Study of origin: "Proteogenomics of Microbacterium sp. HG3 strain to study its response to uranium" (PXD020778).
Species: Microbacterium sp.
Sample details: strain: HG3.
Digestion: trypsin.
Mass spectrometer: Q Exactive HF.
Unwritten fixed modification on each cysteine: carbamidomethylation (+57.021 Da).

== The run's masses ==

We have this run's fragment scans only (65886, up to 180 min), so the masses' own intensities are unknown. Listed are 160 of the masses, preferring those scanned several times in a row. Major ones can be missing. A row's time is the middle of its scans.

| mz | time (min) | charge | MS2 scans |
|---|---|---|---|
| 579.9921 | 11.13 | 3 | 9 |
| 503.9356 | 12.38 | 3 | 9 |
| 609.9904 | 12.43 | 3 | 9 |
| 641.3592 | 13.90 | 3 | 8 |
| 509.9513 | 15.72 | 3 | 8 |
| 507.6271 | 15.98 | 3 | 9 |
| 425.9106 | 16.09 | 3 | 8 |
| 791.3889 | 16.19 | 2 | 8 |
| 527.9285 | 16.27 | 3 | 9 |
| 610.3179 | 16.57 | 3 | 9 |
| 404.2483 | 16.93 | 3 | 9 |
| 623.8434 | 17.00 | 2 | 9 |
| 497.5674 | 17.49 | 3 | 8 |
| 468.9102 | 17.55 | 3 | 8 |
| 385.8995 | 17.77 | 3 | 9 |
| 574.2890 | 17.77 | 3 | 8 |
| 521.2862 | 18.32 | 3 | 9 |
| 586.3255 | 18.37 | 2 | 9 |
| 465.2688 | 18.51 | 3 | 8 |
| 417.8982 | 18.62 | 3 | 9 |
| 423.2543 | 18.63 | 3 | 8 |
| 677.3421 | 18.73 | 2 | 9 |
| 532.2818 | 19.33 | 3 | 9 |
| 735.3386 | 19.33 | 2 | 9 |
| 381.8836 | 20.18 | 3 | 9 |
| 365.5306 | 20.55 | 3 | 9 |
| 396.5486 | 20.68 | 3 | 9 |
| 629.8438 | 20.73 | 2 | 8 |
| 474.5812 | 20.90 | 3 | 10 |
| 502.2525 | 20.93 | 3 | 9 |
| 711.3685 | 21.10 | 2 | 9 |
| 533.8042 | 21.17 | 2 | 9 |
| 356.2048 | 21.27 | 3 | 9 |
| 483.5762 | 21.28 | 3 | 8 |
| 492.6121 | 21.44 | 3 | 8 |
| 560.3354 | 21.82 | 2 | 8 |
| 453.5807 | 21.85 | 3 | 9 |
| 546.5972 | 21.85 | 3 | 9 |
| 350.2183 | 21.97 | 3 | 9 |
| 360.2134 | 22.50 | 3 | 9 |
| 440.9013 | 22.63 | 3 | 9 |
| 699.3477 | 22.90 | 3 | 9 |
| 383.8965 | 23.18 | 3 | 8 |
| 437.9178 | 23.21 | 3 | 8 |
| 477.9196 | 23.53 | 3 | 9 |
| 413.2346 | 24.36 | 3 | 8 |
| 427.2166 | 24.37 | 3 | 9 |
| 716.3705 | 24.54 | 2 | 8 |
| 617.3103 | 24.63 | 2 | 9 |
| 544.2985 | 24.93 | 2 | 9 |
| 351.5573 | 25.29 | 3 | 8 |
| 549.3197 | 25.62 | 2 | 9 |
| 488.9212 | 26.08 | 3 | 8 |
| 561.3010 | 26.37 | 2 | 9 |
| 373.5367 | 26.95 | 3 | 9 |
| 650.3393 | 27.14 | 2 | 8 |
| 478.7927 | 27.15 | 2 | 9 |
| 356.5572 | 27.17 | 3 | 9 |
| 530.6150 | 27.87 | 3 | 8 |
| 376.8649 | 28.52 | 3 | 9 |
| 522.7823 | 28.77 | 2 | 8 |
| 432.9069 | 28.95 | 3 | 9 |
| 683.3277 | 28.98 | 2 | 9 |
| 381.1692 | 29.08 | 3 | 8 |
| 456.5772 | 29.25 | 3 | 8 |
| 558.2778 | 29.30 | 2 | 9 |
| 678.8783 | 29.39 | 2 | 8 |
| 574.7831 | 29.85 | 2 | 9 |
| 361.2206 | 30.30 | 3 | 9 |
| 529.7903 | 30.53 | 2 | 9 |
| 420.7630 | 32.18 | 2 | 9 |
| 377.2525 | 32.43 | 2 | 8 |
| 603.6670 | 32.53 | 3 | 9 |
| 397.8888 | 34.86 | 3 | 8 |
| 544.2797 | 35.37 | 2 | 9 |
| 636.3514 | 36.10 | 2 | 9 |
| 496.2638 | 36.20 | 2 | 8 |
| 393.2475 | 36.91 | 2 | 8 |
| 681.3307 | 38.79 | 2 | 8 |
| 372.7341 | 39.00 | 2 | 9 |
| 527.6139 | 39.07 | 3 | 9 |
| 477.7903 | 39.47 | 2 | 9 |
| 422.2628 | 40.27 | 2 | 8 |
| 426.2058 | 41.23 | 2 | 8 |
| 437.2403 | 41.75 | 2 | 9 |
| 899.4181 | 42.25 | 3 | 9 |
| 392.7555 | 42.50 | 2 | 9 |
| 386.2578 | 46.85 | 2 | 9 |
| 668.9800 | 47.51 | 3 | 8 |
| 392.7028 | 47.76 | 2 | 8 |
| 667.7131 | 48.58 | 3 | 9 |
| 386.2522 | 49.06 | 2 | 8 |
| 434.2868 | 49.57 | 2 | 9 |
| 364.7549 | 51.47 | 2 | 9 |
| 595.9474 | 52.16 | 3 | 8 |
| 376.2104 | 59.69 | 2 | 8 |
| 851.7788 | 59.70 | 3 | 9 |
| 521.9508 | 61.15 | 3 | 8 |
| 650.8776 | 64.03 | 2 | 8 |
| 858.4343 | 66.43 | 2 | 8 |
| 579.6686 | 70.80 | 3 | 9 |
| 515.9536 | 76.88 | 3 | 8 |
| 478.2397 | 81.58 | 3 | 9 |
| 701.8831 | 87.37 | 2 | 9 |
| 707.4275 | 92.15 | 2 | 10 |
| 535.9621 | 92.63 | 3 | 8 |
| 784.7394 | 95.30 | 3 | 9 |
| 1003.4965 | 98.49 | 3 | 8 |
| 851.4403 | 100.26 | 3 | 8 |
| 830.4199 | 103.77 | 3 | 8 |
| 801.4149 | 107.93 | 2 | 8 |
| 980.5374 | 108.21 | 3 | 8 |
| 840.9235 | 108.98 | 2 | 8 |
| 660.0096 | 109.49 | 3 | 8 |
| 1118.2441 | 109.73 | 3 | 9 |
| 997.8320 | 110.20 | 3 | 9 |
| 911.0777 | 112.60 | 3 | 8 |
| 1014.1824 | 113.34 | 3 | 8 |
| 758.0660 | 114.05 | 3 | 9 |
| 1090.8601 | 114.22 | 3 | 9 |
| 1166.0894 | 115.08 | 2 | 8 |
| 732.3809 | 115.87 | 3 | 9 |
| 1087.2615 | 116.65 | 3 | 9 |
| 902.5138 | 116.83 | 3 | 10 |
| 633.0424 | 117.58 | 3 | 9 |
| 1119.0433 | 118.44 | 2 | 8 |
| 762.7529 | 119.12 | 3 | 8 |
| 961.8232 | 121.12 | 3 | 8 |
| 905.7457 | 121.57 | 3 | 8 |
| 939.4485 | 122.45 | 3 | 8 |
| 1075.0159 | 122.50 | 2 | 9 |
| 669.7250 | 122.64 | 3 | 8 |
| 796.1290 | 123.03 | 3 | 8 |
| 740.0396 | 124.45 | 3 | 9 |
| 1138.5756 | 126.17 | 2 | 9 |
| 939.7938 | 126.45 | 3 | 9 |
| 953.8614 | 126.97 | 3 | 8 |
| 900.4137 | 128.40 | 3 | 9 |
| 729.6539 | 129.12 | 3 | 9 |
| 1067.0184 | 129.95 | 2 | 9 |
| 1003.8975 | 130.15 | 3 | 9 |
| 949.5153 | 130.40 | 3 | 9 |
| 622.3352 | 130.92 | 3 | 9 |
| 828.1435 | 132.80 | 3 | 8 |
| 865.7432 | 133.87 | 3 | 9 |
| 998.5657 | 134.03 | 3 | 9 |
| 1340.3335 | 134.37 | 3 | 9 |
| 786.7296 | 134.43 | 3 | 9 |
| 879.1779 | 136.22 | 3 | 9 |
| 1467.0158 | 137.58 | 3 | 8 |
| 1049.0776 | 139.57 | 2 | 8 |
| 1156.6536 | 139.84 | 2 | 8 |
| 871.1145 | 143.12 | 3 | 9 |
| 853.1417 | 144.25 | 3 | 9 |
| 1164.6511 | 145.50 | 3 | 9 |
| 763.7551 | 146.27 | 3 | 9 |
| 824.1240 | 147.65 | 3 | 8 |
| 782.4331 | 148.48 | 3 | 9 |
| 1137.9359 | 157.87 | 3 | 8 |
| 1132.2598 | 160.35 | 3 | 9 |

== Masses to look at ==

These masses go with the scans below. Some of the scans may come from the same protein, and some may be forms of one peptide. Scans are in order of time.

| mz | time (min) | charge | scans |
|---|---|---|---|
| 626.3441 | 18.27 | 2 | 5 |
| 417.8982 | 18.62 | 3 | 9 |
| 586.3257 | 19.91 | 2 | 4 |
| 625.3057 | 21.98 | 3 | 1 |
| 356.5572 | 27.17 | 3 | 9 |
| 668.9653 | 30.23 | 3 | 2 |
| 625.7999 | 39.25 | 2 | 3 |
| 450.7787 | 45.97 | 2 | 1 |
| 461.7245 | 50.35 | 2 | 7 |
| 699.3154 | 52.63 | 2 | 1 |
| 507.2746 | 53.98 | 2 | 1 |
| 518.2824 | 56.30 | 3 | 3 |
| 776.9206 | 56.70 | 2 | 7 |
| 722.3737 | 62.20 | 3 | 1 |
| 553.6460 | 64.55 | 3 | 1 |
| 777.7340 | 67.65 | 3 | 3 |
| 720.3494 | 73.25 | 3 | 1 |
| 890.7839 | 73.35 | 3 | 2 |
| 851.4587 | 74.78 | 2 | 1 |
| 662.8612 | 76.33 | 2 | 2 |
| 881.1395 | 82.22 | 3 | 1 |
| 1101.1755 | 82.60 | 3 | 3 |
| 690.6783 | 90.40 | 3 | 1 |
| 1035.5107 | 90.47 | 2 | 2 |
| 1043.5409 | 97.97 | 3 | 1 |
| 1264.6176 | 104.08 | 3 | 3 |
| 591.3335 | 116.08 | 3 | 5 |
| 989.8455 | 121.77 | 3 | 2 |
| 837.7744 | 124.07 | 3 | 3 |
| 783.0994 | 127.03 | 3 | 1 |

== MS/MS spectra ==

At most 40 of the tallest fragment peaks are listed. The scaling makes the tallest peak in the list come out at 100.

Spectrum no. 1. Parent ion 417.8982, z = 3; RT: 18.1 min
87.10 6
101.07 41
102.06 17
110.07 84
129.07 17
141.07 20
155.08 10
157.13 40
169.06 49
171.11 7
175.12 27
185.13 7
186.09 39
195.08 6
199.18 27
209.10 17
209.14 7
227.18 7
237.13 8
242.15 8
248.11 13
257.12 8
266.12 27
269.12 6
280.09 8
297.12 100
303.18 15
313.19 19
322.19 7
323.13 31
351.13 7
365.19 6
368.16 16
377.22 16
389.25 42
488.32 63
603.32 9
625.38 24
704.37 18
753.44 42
Rank 1: EGQAIGAHVTLR - 90%
Source protein: 50S ribosomal protein L5 (rplE, A0ACD4B3S2, Microbacterium maritypicum)
Fragment assignments:
- y1 +R, 175.12
- y3 +TL, 389.25
- y4 +V, 488.32
- y5 +H, 625.38
- y5++, 313.19
- y7 +GA, 753.44
- y7++, 377.22
- b2-H2O, 169.06
- b3-H2O, 297.12
- b4-H2O, 368.16
- a1, 102.06
- internal GA, 129.07
- internal AI-CO, 157.13
- internal IG, 171.11
- internal AI, 185.13
- internal GQ, 186.09
- internal AH, 209.10
- internal HV-CO, 209.14
- internal HV, 237.13
- internal AIG, 242.15
- internal GQA, 257.12
- internal GAH, 266.12
- internal GAHV, 365.19
- immonium Q, 101.07
- immonium H, 110.07

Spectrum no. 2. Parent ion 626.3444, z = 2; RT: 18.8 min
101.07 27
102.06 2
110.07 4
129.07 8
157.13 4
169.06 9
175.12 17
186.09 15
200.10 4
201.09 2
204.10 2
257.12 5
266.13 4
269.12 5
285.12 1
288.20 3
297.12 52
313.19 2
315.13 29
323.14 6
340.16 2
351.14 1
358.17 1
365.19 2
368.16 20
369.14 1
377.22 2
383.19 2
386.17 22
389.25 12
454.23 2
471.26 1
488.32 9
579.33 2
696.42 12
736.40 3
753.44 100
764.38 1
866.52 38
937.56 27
Same neutral mass as scan 1, in a different charge state. The peaks in common include that scan's y1, y3, y4, y7 and y7++.
Rank 1: EGQAIGAHVTLR - 99%
Source protein: 50S ribosomal protein L5 (rplE, A0ACD4B3S2, Microbacterium maritypicum)
Fragment assignments:
- y1 +R, 175.12
- y2 +L, 288.20
- y3 +T, 389.25
- y4 +V, 488.32
- y6 +AH, 696.42
- y7 +G, 753.44
- y7++, 377.22
- y8 +I, 866.52
- y9 +A, 937.56
- b3 +EGQ, 315.13
- b4 +A, 386.17
- b8, 764.38
- b2-H2O, 169.06
- b3-H2O, 297.12
- b4-H2O, 368.16
- b4-NH3, 369.14
- a1, 102.06
- a4, 358.17
- internal GA, 129.07
- internal GQ, 186.09
- internal QA, 200.10
- internal GQA, 257.12
- internal GAH, 266.13
- internal QAI, 313.19
- internal GAHV, 365.19
- immonium Q, 101.07
- immonium H, 110.07

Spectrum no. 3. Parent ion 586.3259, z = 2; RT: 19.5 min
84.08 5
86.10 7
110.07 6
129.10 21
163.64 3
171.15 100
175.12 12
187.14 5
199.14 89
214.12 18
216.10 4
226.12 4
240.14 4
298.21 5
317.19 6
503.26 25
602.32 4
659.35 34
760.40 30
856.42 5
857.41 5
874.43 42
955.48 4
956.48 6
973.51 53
Rank 1: VVVNTGVGEAAR - 99%
Source protein: 50S ribosomal protein L5 (rplE, A0ACD4B3S2, Microbacterium maritypicum)
Fragment assignments:
- y1 +R, 175.12
- y3 +AA, 317.19
- y5 +GE, 503.26
- y6 +V, 602.32
- y7 +G, 659.35
- y8 +T, 760.40
- y9 +N, 874.43
- y10 +V, 973.51
- b2 +VV, 199.14
- b3 +V, 298.21
- y9-H2O, 856.42
- y9-NH3, 857.41
- y10-NH3, 956.48
- a2, 171.15
- internal VN, 214.12
- internal NT, 216.10

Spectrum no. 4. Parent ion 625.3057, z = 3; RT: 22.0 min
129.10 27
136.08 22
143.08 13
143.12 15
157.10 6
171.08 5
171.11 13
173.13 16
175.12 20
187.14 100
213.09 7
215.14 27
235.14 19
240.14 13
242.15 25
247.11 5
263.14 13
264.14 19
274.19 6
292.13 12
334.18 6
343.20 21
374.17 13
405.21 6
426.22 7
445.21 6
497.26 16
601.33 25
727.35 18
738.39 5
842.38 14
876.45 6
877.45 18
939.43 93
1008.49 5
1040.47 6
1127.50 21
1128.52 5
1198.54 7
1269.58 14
Rank 1: TLQYVAASTPDTEAHNR - 99%
Fragment assignments:
- y1 +R, 175.12
- y3 +HN, 426.22
- y4 +A, 497.26
- y6 +TE, 727.35
- y7 +D, 842.38
- y8 +P, 939.43
- y9 +T, 1040.47
- y10 +S, 1127.50
- y11 +A, 1198.54
- y12 +A, 1269.58
- b2 +TL, 215.14
- b3 +Q, 343.20
- a2, 187.14
- internal AA, 143.08
- internal VA-CO, 143.12
- internal VA, 171.11
- internal PD, 213.09
- internal YV-CO, 235.14
- internal LQ, 242.15
- internal YV, 263.14
- internal QY-CO, 264.14
- internal QY, 292.13
- internal YVA, 334.18
- internal LQY, 405.21
- immonium Y, 136.08

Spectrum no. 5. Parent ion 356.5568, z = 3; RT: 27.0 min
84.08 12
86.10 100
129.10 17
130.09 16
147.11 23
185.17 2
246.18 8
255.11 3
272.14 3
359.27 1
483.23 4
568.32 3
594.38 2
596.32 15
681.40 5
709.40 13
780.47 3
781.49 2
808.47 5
Rank 1: IDRPNLLVK - 99%
Fragment assignments:
- y1 +K, 147.11
- y2 +V, 246.18
- y3 +L, 359.27
- b5, 596.32
- b6 +L, 709.40
- y1-H2O, 129.10
- y1-NH3, 130.09
- a6, 681.40
- internal DR, 272.14
- internal DRPN, 483.23
- immonium K-NH3, 84.08
- immonium L/I, 86.10

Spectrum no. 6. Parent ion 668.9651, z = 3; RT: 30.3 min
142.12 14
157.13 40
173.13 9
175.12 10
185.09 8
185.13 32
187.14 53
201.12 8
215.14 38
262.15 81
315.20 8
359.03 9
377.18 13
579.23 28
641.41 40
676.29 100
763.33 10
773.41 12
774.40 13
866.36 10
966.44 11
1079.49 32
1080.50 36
Rank 1: ITTTRFDEDYSPSDDSR - 99%
Fragment assignments:
- y1 +R, 175.12
- y2 +S, 262.15
- y3 +D, 377.18
- y5 +SD, 579.23
- y6 +P, 676.29
- y7 +S, 763.33
- b2 +IT, 215.14
- b9, 1079.49
- a2, 187.14
- internal SP, 185.09
- b9 isotope, 1080.50

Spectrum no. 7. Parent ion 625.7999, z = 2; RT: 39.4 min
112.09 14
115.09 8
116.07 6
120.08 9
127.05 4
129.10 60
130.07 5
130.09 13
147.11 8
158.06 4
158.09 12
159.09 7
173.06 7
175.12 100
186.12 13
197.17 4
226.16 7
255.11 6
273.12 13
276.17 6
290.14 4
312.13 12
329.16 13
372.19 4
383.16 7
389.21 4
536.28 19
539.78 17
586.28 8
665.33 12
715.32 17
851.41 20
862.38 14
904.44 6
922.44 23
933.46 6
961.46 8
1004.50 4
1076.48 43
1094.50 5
Rank 1: GDRAWEFVDR - 99%
Source protein: 50S ribosomal protein L5 (rplE, A0ACD4B3S2, Microbacterium maritypicum)
Fragment assignments:
- y1 +R, 175.12
- y2 +D, 290.14
- y3 +V, 389.21
- y4 +F, 536.28
- y5 +E, 665.33
- y6 +W, 851.41
- y7 +A, 922.44
- y8++ +R, 539.78
- b2 +GD, 173.06
- b3 +R, 329.16
- b6 +AWE, 715.32
- b7 +F, 862.38
- b8 +V, 961.46
- b9 +D, 1076.48
- y1-NH3, 158.09
- y2-NH3, 273.12
- y3-NH3, 372.19
- y7-H2O, 904.44
- b3-NH3, 312.13
- b4-NH3, 383.16
- a8, 933.46
- immonium R-NH3, 112.09
- immonium F, 120.08
- immonium W, 159.09

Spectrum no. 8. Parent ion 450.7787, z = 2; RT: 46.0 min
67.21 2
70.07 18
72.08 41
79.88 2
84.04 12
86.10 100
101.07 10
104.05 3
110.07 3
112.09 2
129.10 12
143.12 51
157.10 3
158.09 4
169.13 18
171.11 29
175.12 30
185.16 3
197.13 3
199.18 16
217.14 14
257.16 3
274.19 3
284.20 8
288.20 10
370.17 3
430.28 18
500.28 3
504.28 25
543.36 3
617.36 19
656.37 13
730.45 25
Rank 1: AVLISELR - 99%
Source protein: ABC transporter permease (NS220_08015, A0A147EXJ8, Microbacterium testaceum)
Fragment assignments:
- y1 +R, 175.12
- y2 +L, 288.20
- y4 +SE, 504.28
- y5 +I, 617.36
- y6 +L, 730.45
- b2 +AV, 171.11
- b3 +L, 284.20
- y1-NH3, 158.09
- a2, 143.12
- immonium V, 72.08
- immonium E-H2O, 84.04
- immonium L/I, 86.10
- immonium R-NH3, 112.09

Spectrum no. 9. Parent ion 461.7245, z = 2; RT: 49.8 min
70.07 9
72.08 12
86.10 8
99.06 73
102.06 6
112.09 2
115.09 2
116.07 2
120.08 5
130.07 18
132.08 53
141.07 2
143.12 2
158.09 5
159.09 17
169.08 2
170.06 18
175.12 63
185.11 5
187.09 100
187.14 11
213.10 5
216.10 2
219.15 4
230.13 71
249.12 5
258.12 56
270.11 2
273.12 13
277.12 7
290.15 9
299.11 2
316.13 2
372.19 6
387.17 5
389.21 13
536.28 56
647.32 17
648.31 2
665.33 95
Relative to scan 7, this peptide measures about 328.15 Da lighter. Recurring here: scan 7's y1, y2, y3, y4 and y5. Shifted by that mass: that scan's b6 to 387.17 (b3 here).
Rank 1: AWEFVDR - 99%
Source protein: 50S ribosomal protein L5 (rplE, A0ACD4B3S2, Microbacterium maritypicum)
Fragment assignments:
- y1 +R, 175.12
- y2 +D, 290.15
- y3 +V, 389.21
- y4 +F, 536.28
- y5 +E, 665.33
- b2 +AW, 258.12
- b3 +E, 387.17
- y1-NH3, 158.09
- y2-NH3, 273.12
- y3-NH3, 372.19
- y5-H2O, 647.32
- a2, 230.13
- internal EF-CO, 249.12
- internal EF, 277.12
- internal WE, 316.13
- immonium V, 72.08
- immonium E, 102.06
- immonium R-NH3, 112.09
- immonium F, 120.08
- immonium W, 159.09

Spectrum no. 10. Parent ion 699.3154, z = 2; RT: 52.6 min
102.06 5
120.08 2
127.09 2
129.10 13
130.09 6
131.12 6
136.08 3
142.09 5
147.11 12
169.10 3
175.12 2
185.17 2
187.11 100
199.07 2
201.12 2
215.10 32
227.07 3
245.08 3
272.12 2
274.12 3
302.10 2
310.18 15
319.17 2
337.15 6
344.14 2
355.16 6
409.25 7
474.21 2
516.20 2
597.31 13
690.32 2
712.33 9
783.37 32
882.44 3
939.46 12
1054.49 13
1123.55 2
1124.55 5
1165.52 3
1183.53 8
Rank 1: DVEDGVADGMVYK - 99%
Fragment assignments:
- y1 +K, 147.11
- y2 +Y, 310.18
- y3 +V, 409.25
- y5 +GM, 597.31
- y6 +D, 712.33
- y7 +A, 783.37
- y8 +V, 882.44
- y9 +G, 939.46
- y10 +D, 1054.49
- y11 +E, 1183.53
- b2 +DV, 215.10
- b3 +E, 344.14
- b5 +DG, 516.20
- y1-H2O, 129.10
- y1-NH3, 130.09
- y11-H2O, 1165.52
- a2, 187.11
- precursor-H2O++, 690.32
- internal ED-H2O, 227.07
- internal ED, 245.08
- internal DGV, 272.12
- internal EDG, 302.10
- immonium E, 102.06
- immonium Y, 136.08

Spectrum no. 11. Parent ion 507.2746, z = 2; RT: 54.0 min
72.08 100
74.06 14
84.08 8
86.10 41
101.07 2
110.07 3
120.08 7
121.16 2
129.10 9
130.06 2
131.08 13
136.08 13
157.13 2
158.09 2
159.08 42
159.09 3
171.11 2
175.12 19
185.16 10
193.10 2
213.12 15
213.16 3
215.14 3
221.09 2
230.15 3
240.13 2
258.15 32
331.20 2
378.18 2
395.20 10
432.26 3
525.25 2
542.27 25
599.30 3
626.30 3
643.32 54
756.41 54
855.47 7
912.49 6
Rank 1: TGVLTFGYR - 99%
Source protein: DivIVA domain-containing protein (PWF71_08850, A0AAJ5V8V8, Microbacterium maritypicum)
Fragment assignments:
- y1 +R, 175.12
- y3 +GY, 395.20
- y4 +F, 542.27
- y5 +T, 643.32
- y6 +L, 756.41
- y7 +V, 855.47
- y8 +G, 912.49
- b2 +TG, 159.08
- b3 +V, 258.15
- y1-NH3, 158.09
- y3-NH3, 378.18
- y4-NH3, 525.25
- y5-NH3, 626.30
- b3-H2O, 240.13
- a1, 74.06
- a2, 131.08
- a3, 230.15
- internal VL-CO, 185.16
- internal GY-CO, 193.10
- internal VL, 213.16
- internal LT, 215.14
- internal GY, 221.09
- immonium V, 72.08
- immonium L/I, 86.10
- immonium F, 120.08
- immonium Y, 136.08

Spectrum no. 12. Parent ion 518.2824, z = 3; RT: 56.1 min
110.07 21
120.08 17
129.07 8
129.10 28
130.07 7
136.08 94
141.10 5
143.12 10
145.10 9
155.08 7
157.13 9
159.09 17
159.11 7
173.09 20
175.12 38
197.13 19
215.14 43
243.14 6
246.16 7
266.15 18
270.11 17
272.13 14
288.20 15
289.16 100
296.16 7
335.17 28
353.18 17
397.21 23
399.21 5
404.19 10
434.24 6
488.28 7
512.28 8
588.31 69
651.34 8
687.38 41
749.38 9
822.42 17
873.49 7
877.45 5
Rank 1: EIATPPASVVALDNR - 99%
Fragment assignments:
- y1 +R, 175.12
- y2 +N, 289.16
- y3 +D, 404.19
- y5 +AL, 588.31
- y6 +V, 687.38
- y8 +SV, 873.49
- b2 +EI, 243.14
- y2-NH3, 272.13
- b3-H2O, 296.16
- b4-H2O, 397.21
- b8-H2O, 749.38
- a2, 215.14
- precursor-H2O+++, 512.28
- internal AT-CO, 145.10
- internal AT-H2O, 155.08
- internal AT, 173.09
- internal PPA, 266.15
- internal PPAS, 353.18

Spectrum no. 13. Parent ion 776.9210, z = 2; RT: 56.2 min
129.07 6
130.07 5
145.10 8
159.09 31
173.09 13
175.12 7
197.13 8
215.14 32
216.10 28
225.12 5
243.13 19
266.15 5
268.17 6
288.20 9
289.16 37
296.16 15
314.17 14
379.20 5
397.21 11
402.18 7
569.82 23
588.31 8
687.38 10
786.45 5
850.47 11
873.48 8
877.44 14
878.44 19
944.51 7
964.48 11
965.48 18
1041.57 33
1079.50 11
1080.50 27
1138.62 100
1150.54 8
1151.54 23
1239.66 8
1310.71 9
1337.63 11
Same neutral mass as scan 12, in a different charge state and at about the same time. Recurring here: scan 12's b2, y1, y2, y5, y6 and y8.
Rank 1: EIATPPASVVALDNR - 99%
Fragment assignments:
- y1 +R, 175.12
- y2 +N, 289.16
- y5 +ALD, 588.31
- y6 +V, 687.38
- y7 +V, 786.45
- y8 +S, 873.48
- y9 +A, 944.51
- y10 +P, 1041.57
- y11 +P, 1138.62
- y11++, 569.82
- y12 +T, 1239.66
- y13 +A, 1310.71
- b2 +EI, 243.13
- b3 +A, 314.17
- b2-H2O, 225.12
- b3-H2O, 296.16
- b4-H2O, 397.21
- a2, 215.14
- internal AT-CO, 145.10
- internal AT, 173.09
- internal PPA, 266.15
Further peaks fit a co-eluting peptide: TNWADSPEYAELR (2+), giving b2 216.10, y2 288.20, b3 402.18, y7 877.44, y8 964.48, y9 1079.50, y10 1150.54

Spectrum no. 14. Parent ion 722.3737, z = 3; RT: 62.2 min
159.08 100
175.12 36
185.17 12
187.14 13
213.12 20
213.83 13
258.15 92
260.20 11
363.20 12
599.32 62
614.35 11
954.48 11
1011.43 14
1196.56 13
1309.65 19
Against scan 11, the neutral mass is about 1151.56 Da heavier. Shared peaks include that scan's b2, b3 and y1.
Rank 1: TGVLTFGYRLDEVDHVSTR - 90%
Source protein: DivIVA domain-containing protein (PWF71_08850, A0AAJ5V8V8, Microbacterium maritypicum)
Fragment assignments:
- y1 +R, 175.12
- y3 +ST, 363.20
- y5 +HV, 599.32
- y16++, 954.48
- b2 +TG, 159.08
- b3 +V, 258.15
- y11-NH3, 1309.65

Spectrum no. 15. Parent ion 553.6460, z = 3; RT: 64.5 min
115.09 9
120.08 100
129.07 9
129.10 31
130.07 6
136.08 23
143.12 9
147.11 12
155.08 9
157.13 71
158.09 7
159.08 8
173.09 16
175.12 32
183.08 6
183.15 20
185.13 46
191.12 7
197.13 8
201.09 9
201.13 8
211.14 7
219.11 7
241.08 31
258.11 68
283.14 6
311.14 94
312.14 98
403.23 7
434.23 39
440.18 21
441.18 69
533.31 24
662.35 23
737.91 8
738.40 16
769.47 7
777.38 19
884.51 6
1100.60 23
Rank 1: IAFARPLIDEVTTGR - 99%
Fragment assignments:
- y1 +R, 175.12
- y4 +TTG, 434.23
- y5 +V, 533.31
- y6 +E, 662.35
- y7 +D, 777.38
- y10 +PLI, 1100.60
- y13++ +FAR, 737.91
- b2 +IA, 185.13
- b4 +FA, 403.23
- b7 +RPL, 769.47
- y1-NH3, 158.09
- a2, 157.13
- immonium F, 120.08

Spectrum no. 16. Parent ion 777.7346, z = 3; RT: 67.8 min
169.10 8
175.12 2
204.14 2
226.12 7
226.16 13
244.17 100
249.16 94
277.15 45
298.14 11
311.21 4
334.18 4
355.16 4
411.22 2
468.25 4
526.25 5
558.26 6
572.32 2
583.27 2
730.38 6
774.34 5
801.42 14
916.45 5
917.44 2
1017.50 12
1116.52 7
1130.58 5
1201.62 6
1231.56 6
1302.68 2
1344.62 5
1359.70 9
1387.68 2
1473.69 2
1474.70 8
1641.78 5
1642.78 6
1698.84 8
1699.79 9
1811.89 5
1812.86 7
Rank 1: YILGPAELDGTAITDASAGRDPK - 99%
Source protein: Protein translocase subunit SecD (secD, A0AAD4A056, Microbacterium maritypicum)
Fragment assignments:
- y2 +PK, 244.17
- y5 +GRD, 572.32
- y7 +SA, 730.38
- y8 +A, 801.42
- y9 +D, 916.45
- y10 +T, 1017.50
- y13 +TAI, 1302.68
- y14 +G, 1359.70
- y15 +D, 1474.70
- b2 +YI, 277.15
- b11, 1130.58
- b12 +A, 1201.62
- y2-H2O, 226.16
- y17-H2O, 1698.84
- a2, 249.16
- internal PA, 169.10
- internal GPA, 226.12
- internal PAE, 298.14
- internal GPAE, 355.16
- internal PAEL, 411.22
- internal PAELD, 526.25
- internal PAELDG, 583.27

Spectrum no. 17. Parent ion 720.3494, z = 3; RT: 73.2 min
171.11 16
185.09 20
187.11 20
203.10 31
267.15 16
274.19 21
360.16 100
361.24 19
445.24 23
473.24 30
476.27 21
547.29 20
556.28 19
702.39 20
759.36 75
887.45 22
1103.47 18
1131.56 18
Rank 1: TTFFNCVTGMIKPDSGEVR - 90%
Fragment assignments:
- y2 +VR, 274.19
- y5 +SGE, 547.29
- y7 +PD, 759.36
- y8 +K, 887.45
- y10 +MI, 1131.56
- b2 +TT, 203.10
- b2-H2O, 185.09

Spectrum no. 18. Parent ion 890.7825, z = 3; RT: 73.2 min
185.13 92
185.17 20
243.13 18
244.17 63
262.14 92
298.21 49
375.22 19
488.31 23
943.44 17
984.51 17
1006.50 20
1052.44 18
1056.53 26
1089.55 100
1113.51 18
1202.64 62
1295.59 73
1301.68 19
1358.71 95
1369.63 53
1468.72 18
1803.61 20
Rank 1: ALIEQAHNEAYEVISENRDILDK - 90%
Fragment assignments:
- y2 +DK, 262.14
- y3 +L, 375.22
- y4 +I, 488.31
- y9, 1089.55
- y10 +I, 1202.64
- y11 +V, 1301.68
- b2 +AL, 185.13
- b3 +I, 298.21
- b9, 1006.50
- b12 +AYE, 1369.63
- b13 +V, 1468.72
- y8-H2O, 984.51
- internal IE, 243.13

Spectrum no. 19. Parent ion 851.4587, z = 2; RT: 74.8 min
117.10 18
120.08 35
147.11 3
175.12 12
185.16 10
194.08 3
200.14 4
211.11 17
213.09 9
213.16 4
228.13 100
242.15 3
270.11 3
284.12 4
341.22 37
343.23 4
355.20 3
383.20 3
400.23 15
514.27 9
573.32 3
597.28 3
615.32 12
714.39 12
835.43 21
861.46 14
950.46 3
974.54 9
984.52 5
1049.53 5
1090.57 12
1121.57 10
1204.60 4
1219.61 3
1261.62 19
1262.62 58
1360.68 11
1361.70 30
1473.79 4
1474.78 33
Rank 1: VQLVGDDLFVTNPQR picked at isotope +1 - 90%
Source protein: Phosphopyruvate hydratase (eno, A0ACD4B373, Microbacterium maritypicum)
Fragment assignments:
- y1 +R, 175.12
- y3 +PQ, 400.23
- y4 +N, 514.27
- y5 +T, 615.32
- y6 +V, 714.39
- y7 +F, 861.46
- y8 +L, 974.54
- y10 +DD, 1204.60
- y11 +G, 1261.62
- y12 +V, 1360.68
- b2 +VQ, 228.13
- b3 +L, 341.22
- y3-NH3, 383.20
- b2-NH3, 211.11
- a2, 200.14
- internal LV-CO, 185.16
- internal LV, 213.16
- internal QL, 242.15
- immonium F, 120.08
- y11 isotope, 1262.62

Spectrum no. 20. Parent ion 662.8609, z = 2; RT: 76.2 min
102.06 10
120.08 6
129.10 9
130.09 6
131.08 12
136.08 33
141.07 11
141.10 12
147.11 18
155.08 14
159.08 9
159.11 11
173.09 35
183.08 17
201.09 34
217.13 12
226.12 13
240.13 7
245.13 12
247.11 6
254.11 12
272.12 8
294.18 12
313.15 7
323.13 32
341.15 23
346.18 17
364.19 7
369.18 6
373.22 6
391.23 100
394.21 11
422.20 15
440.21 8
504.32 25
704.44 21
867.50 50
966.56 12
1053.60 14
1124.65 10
Rank 1: EAASVYTVLPFK - 99%
Fragment assignments:
- y1 +K, 147.11
- y2 +F, 294.18
- y3 +P, 391.23
- y4 +L, 504.32
- y6 +TV, 704.44
- y7 +Y, 867.50
- y8 +V, 966.56
- y9 +S, 1053.60
- b2 +EA, 201.09
- b3 +A, 272.12
- y1-H2O, 129.10
- y1-NH3, 130.09
- y3-H2O, 373.22
- b2-H2O, 183.08
- b3-H2O, 254.11
- b4-H2O, 341.15
- b5-H2O, 440.21
- a1, 102.06
- a2, 173.09
- internal AS-CO, 131.08
- internal AS-H2O, 141.07
- internal AS, 159.08
- internal PF-CO, 217.13
- internal PF, 245.13
- internal VYT-H2O, 346.18
- internal VYT, 364.19
- immonium F, 120.08
- immonium Y, 136.08

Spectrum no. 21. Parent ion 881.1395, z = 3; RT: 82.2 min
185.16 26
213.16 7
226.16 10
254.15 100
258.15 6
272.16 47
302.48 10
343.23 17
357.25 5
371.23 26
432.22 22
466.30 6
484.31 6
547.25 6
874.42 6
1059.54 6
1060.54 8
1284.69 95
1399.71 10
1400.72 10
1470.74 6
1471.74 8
Rank 1: GTLVLSSGIETLADPKGGSVIVDAADR - 90%
Fragment assignments:
- y4, 432.22
- y5 +D, 547.25
- y11, 1059.54
- y13 +PK, 1284.69
- y14 +D, 1399.71
- b3 +GTL, 272.16
- b4 +V, 371.23
- b5 +L, 484.31
- b3-H2O, 254.15
- b5-H2O, 466.30
- a4, 343.23
- internal LV-CO, 185.16
- internal LV, 213.16
- internal PK, 226.16
- internal SGI, 258.15
- y14 isotope, 1400.72

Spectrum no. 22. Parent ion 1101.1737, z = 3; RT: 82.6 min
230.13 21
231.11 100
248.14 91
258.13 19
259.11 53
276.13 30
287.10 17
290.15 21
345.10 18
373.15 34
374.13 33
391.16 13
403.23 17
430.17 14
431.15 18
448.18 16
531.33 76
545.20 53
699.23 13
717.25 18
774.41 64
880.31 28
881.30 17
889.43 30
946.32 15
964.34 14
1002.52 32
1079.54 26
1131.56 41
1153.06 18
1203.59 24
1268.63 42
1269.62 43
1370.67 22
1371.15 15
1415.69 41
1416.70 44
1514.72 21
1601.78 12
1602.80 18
Rank 1: QFDGNGNYTFGLQEQ(deam)SVFHEIDQDKIDR - 50%; else QFDGNGNYTFGLQ(deam)EQSVFHEIDQDKIDR - 40%
Source protein: 50S ribosomal protein L5 (rplE, A0ACD4B3S2, Microbacterium maritypicum)
Fragment assignments (top candidate):
- y2 +DR, 290.15
- y3 +I, 403.23
- y4 +K, 531.33
- y6 +QD, 774.41
- y7 +D, 889.43
- y8 +I, 1002.52
- y9 +E, 1131.56
- y10 +H, 1268.63
- y11 +F, 1415.69
- y13 +SV, 1601.78
- y19++, 1153.06
- y20++ +T, 1203.59
- b2 +QF, 276.13
- b3 +D, 391.16
- b4 +G, 448.18
- b2-H2O, 258.13
- b2-NH3, 259.11
- b3-H2O, 373.15
- b3-NH3, 374.13
- b4-H2O, 430.17
- b4-NH3, 431.15
- b5-NH3, 545.20
- a2, 248.14
- internal DGN, 287.10
- y11 isotope, 1416.70

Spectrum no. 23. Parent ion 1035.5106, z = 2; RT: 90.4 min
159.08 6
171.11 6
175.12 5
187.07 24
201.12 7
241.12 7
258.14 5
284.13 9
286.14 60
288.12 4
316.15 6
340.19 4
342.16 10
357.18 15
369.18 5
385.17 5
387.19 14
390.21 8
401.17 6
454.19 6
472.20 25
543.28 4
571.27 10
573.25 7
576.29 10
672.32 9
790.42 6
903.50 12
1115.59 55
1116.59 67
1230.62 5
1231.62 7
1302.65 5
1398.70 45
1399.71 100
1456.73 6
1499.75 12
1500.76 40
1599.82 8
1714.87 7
Rank 1: DAVADVTPADPDITLWTNR - 99%
Fragment assignments:
- y1 +R, 175.12
- y3 +TN, 390.21
- y4 +W, 576.29
- y6 +TL, 790.42
- y7 +I, 903.50
- y9 +PD, 1115.59
- y10 +D, 1230.62
- y12 +PA, 1398.70
- y13 +T, 1499.75
- b2 +DA, 187.07
- b3 +V, 286.14
- b4 +A, 357.18
- b5 +D, 472.20
- b6 +V, 571.27
- b7 +T, 672.32
- a2, 159.08
- a3, 258.14
- a6, 543.28
- internal AV, 171.11
- internal VT, 201.12
- internal PAD, 284.13
- internal DVT, 316.15
- internal TPAD, 385.17
- internal ADVT, 387.19
- y9 isotope, 1116.59

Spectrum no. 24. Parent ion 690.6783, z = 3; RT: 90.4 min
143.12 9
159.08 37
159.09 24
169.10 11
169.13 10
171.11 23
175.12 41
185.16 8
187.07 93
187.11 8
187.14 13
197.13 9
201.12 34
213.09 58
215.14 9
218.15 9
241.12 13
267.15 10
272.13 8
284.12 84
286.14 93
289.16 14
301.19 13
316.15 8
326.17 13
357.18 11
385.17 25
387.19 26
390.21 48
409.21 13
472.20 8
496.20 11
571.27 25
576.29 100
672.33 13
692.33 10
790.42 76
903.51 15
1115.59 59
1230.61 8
Same neutral mass as scan 23, in a different charge state and at about the same time. Shared peaks include scan 23's b7, y1, y3, y4, y6, y7, y9 and y10.
Rank 1: DAVADVTPADPDITLWTNR - 99%
Fragment assignments:
- y1 +R, 175.12
- y2 +N, 289.16
- y3 +T, 390.21
- y4 +W, 576.29
- y6 +TL, 790.42
- y7 +I, 903.51
- y9 +PD, 1115.59
- y10 +D, 1230.61
- b2 +DA, 187.07
- b3 +V, 286.14
- b4 +A, 357.18
- b5 +D, 472.20
- b6 +V, 571.27
- b7 +T, 672.33
- y2-NH3, 272.13
- a2, 159.08
- internal AV-CO, 143.12
- internal PA, 169.10
- internal AV, 171.11
- internal IT-CO, 187.14
- internal IT-H2O, 197.13
- internal VT, 201.12
- internal DP, 213.09
- internal IT, 215.14
- internal PAD, 284.12
- internal PDI, 326.17
- internal TPAD, 385.17
- internal ADVT, 387.19
- internal PADPD, 496.20
- immonium W, 159.09

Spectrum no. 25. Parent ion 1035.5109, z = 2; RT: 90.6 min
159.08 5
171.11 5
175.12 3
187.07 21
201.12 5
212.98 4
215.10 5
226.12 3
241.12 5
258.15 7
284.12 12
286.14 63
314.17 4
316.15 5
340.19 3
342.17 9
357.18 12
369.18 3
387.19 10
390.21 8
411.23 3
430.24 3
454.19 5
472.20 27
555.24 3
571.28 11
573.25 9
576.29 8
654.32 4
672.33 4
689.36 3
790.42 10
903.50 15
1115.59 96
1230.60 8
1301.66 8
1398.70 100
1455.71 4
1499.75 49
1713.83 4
Same precursor as scan 23 and at about the same time. Shared peaks include that scan's y3, y4, y6, y7, y9, y10, y12 and y13.
Rank 1: DAVADVTPADPDITLWTNR - 99%
Fragment assignments:
- y1 +R, 175.12
- y3 +TN, 390.21
- y4 +W, 576.29
- y6 +TL, 790.42
- y7 +I, 903.50
- y9 +PD, 1115.59
- y10 +D, 1230.60
- y11 +A, 1301.66
- y12 +P, 1398.70
- y13 +T, 1499.75
- y15 +DV, 1713.83
- b2 +DA, 187.07
- b3 +V, 286.14
- b4 +A, 357.18
- b5 +D, 472.20
- b6 +V, 571.28
- b7 +T, 672.33
- b5-H2O, 454.19
- b7-H2O, 654.32
- a2, 159.08
- a3, 258.15
- internal AV, 171.11
- internal VT, 201.12
- internal DV, 215.10
- internal PAD, 284.12
- internal DVT, 316.15
- internal ADVT, 387.19

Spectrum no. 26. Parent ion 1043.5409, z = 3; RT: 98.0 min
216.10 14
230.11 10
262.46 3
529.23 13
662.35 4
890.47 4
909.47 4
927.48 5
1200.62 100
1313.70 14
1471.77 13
Rank 1: NTETTPIAVTAETASAVSAIPNVEVTTVADR - 60%; else anything else - 40%
Fragment assignments:
- y6, 662.35
- y8 +EV, 890.47
- y11 +PNV, 1200.62
- y12 +I, 1313.70
- y14 +SA, 1471.77
- b2 +NT, 216.10
- b9, 927.48
- b5-H2O, 529.23
- b9-H2O, 909.47
- internal ASA, 230.11

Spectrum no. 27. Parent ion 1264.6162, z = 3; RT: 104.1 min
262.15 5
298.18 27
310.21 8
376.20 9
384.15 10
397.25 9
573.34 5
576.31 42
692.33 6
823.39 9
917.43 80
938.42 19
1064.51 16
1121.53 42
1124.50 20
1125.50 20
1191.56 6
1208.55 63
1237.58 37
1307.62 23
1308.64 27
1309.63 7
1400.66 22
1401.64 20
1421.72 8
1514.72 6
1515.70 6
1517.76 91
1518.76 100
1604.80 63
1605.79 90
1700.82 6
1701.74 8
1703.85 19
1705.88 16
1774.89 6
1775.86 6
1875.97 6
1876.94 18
Rank 1: none found

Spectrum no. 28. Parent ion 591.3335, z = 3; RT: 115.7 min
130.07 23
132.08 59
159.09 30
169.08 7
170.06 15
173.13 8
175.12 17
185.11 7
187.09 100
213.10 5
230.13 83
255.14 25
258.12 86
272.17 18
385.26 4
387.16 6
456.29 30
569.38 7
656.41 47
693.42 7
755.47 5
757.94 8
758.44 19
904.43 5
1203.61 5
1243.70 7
Compared with scan 9, the neutral mass is about 849.54 Da heavier. Shared peaks include scan 9's b2, b3 and y1.
Rank 1: AWEFVDRLVSLALPR - 99%
Source protein: 50S ribosomal protein L5 (rplE, A0ACD4B3S2, Microbacterium maritypicum)
Fragment assignments:
- y1 +R, 175.12
- y2 +P, 272.17
- y3 +L, 385.26
- y4 +A, 456.29
- y5 +L, 569.38
- y6 +S, 656.41
- y7 +V, 755.47
- y12++, 693.42
- y13++ +E, 757.94
- b2 +AW, 258.12
- b3 +E, 387.16
- b7, 904.43
- b10 +LVS, 1203.61
- y2-NH3, 255.14
- a2, 230.13
- immonium W, 159.09

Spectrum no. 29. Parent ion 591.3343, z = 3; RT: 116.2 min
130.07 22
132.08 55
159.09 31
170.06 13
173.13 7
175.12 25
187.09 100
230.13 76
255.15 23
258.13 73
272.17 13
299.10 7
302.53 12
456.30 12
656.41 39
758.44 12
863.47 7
Same precursor as scan 28. Shared peaks include that scan's b2, y1, y2, y4 and y6.
Rank 1: AWEFVDRLVSLALPR - 90%
Source protein: 50S ribosomal protein L5 (rplE, A0ACD4B3S2, Microbacterium maritypicum)
Fragment assignments:
- y1 +R, 175.12
- y2 +P, 272.17
- y4 +AL, 456.30
- y6 +SL, 656.41
- b2 +AW, 258.13
- y2-NH3, 255.15
- a2, 230.13
- immonium W, 159.09

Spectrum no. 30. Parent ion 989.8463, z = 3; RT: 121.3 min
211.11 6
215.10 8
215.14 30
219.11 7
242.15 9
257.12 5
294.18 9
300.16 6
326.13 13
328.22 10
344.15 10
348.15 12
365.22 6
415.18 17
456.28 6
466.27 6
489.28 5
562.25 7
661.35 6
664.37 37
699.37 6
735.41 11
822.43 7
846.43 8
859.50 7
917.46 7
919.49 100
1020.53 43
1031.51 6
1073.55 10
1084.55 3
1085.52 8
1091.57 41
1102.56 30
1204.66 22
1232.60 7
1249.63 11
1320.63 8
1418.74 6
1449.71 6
Rank 1: no peptide assigned
Seems to contain ions of: TLIQQDFANAFAEVDVIATPSAPTTAFK (3+), giving b2 215.14, y2 294.18, b3 328.22, y3 365.22, b4 456.28, y4 466.27, y6 664.37, b6 699.37, y7 735.41, y8 822.43, b7 846.43, y9 919.49, y10 1020.53, b9 1031.51, y11 1091.57, b10 1102.56, y12 1204.66, b11 1249.63, b13 1449.71

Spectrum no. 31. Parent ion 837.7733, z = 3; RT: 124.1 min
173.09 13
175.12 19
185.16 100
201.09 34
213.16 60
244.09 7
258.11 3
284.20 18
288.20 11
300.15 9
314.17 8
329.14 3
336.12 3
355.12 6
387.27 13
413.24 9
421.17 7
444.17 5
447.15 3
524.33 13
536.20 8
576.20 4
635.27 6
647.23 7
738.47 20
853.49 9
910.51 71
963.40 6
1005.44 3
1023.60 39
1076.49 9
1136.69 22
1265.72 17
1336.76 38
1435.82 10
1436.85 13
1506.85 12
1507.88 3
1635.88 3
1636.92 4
Rank 1: LVAEQDGYEAVAELLGDTLHVIR - 99%
Fragment assignments:
- y1 +R, 175.12
- y2 +I, 288.20
- y3 +V, 387.27
- y4 +H, 524.33
- y6 +TL, 738.47
- y7 +D, 853.49
- y8 +G, 910.51
- y9 +L, 1023.60
- y10 +L, 1136.69
- y11 +E, 1265.72
- y12 +A, 1336.76
- y13 +V, 1435.82
- y14 +A, 1506.85
- b2 +LV, 213.16
- b3 +A, 284.20
- b4 +E, 413.24
- b9, 1005.44
- b10 +A, 1076.49
- a2, 185.16
- internal AE-CO, 173.09
- internal AE, 201.09
- internal QD, 244.09
- internal EQ, 258.11
- internal VAE, 300.15
- internal AEL, 314.17
- internal AEQ, 329.14
- internal DGY, 336.12
- internal GYEA, 421.17
- internal AEQD, 444.17

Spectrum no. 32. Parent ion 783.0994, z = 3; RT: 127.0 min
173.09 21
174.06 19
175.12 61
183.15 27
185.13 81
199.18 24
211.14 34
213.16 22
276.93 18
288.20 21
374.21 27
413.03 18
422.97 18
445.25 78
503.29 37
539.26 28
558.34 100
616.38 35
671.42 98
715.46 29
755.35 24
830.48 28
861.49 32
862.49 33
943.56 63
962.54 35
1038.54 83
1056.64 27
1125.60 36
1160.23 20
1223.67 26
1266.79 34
Rank 1: ALATADPNAGQAPLIIDVLSQLR - 90%
Fragment assignments:
- y1 +R, 175.12
- y2 +L, 288.20
- y4 +SQ, 503.29
- y5 +L, 616.38
- y6 +V, 715.46
- y7 +D, 830.48
- y8 +I, 943.56
- y9 +I, 1056.64
- y11 +PL, 1266.79
- b2 +AL, 185.13
- internal PNAGQA, 539.26

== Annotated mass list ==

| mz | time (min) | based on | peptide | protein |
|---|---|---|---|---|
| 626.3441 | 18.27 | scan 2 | EGQAIGAHVTLR | rplE |
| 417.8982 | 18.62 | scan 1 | EGQAIGAHVTLR | rplE |
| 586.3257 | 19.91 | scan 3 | VVVNTGVGEAAR | rplE |
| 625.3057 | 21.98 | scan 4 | TLQYVAASTPDTEAHNR | - |
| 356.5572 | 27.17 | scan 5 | IDRPNLLVK | - |
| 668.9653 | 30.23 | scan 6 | ITTTRFDEDYSPSDDSR | - |
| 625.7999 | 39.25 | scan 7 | GDRAWEFVDR | rplE |
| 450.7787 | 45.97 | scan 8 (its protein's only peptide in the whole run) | AVLISELR | ABC transporter permease (A0A147EXJ8) (rests on one peptide) |
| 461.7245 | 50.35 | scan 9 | AWEFVDR | rplE |
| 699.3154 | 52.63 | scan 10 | DVEDGVADGMVYK | - |
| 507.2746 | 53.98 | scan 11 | TGVLTFGYR | DivIVA domain-containing protein (A0AAJ5V8V8) |
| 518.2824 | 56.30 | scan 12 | EIATPPASVVALDNR | - |
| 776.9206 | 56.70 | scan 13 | EIATPPASVVALDNR | - |
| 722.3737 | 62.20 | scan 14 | TGVLTFGYRLDEVDHVSTR | DivIVA domain-containing protein (A0AAJ5V8V8) |
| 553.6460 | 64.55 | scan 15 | IAFARPLIDEVTTGR | - |
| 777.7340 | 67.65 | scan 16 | YILGPAELDGTAITDASAGRDPK | secD |
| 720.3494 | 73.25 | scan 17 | TTFFNCVTGMIKPDSGEVR | - |
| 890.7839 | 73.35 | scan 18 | ALIEQAHNEAYEVISENRDILDK | - |
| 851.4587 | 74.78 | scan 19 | VQLVGDDLFVTNPQR picked at isotope +1 | eno |
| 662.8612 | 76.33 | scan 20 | EAASVYTVLPFK | - |
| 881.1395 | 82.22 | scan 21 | GTLVLSSGIETLADPKGGSVIVDAADR | - |
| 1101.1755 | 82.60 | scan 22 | QFDGNGNYTFGLQEQ(deam)SVFHEIDQDKIDR (site uncertain) | rplE |
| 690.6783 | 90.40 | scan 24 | DAVADVTPADPDITLWTNR | - |
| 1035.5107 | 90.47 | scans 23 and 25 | DAVADVTPADPDITLWTNR | - |
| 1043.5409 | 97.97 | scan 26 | NTETTPIAVTAETASAVSAIPNVEVTTVADR (uncertain) | - |
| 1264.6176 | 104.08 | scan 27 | no label | - |
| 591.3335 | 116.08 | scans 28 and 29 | AWEFVDRLVSLALPR | rplE |
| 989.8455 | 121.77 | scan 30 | no label | - |
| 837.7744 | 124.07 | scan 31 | LVAEQDGYEAVAELLGDTLHVIR | - |
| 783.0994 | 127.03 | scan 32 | ALATADPNAGQAPLIIDVLSQLR | - |

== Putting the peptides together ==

- Scans 1, 2, 3, 7, 9, 22, 28 and 29: 6 peptides of 50S ribosomal protein L5 (rplE, A0ACD4B3S2, Microbacterium maritypicum). These scans cover residues 46-57, 93-122 and 133-160 of its 196 residues.
- Scans 11 and 14: 2 peptides of DivIVA domain-containing protein (PWF71_08850, A0AAJ5V8V8, Microbacterium maritypicum). These scans cover residues 126-144 of its 192 residues.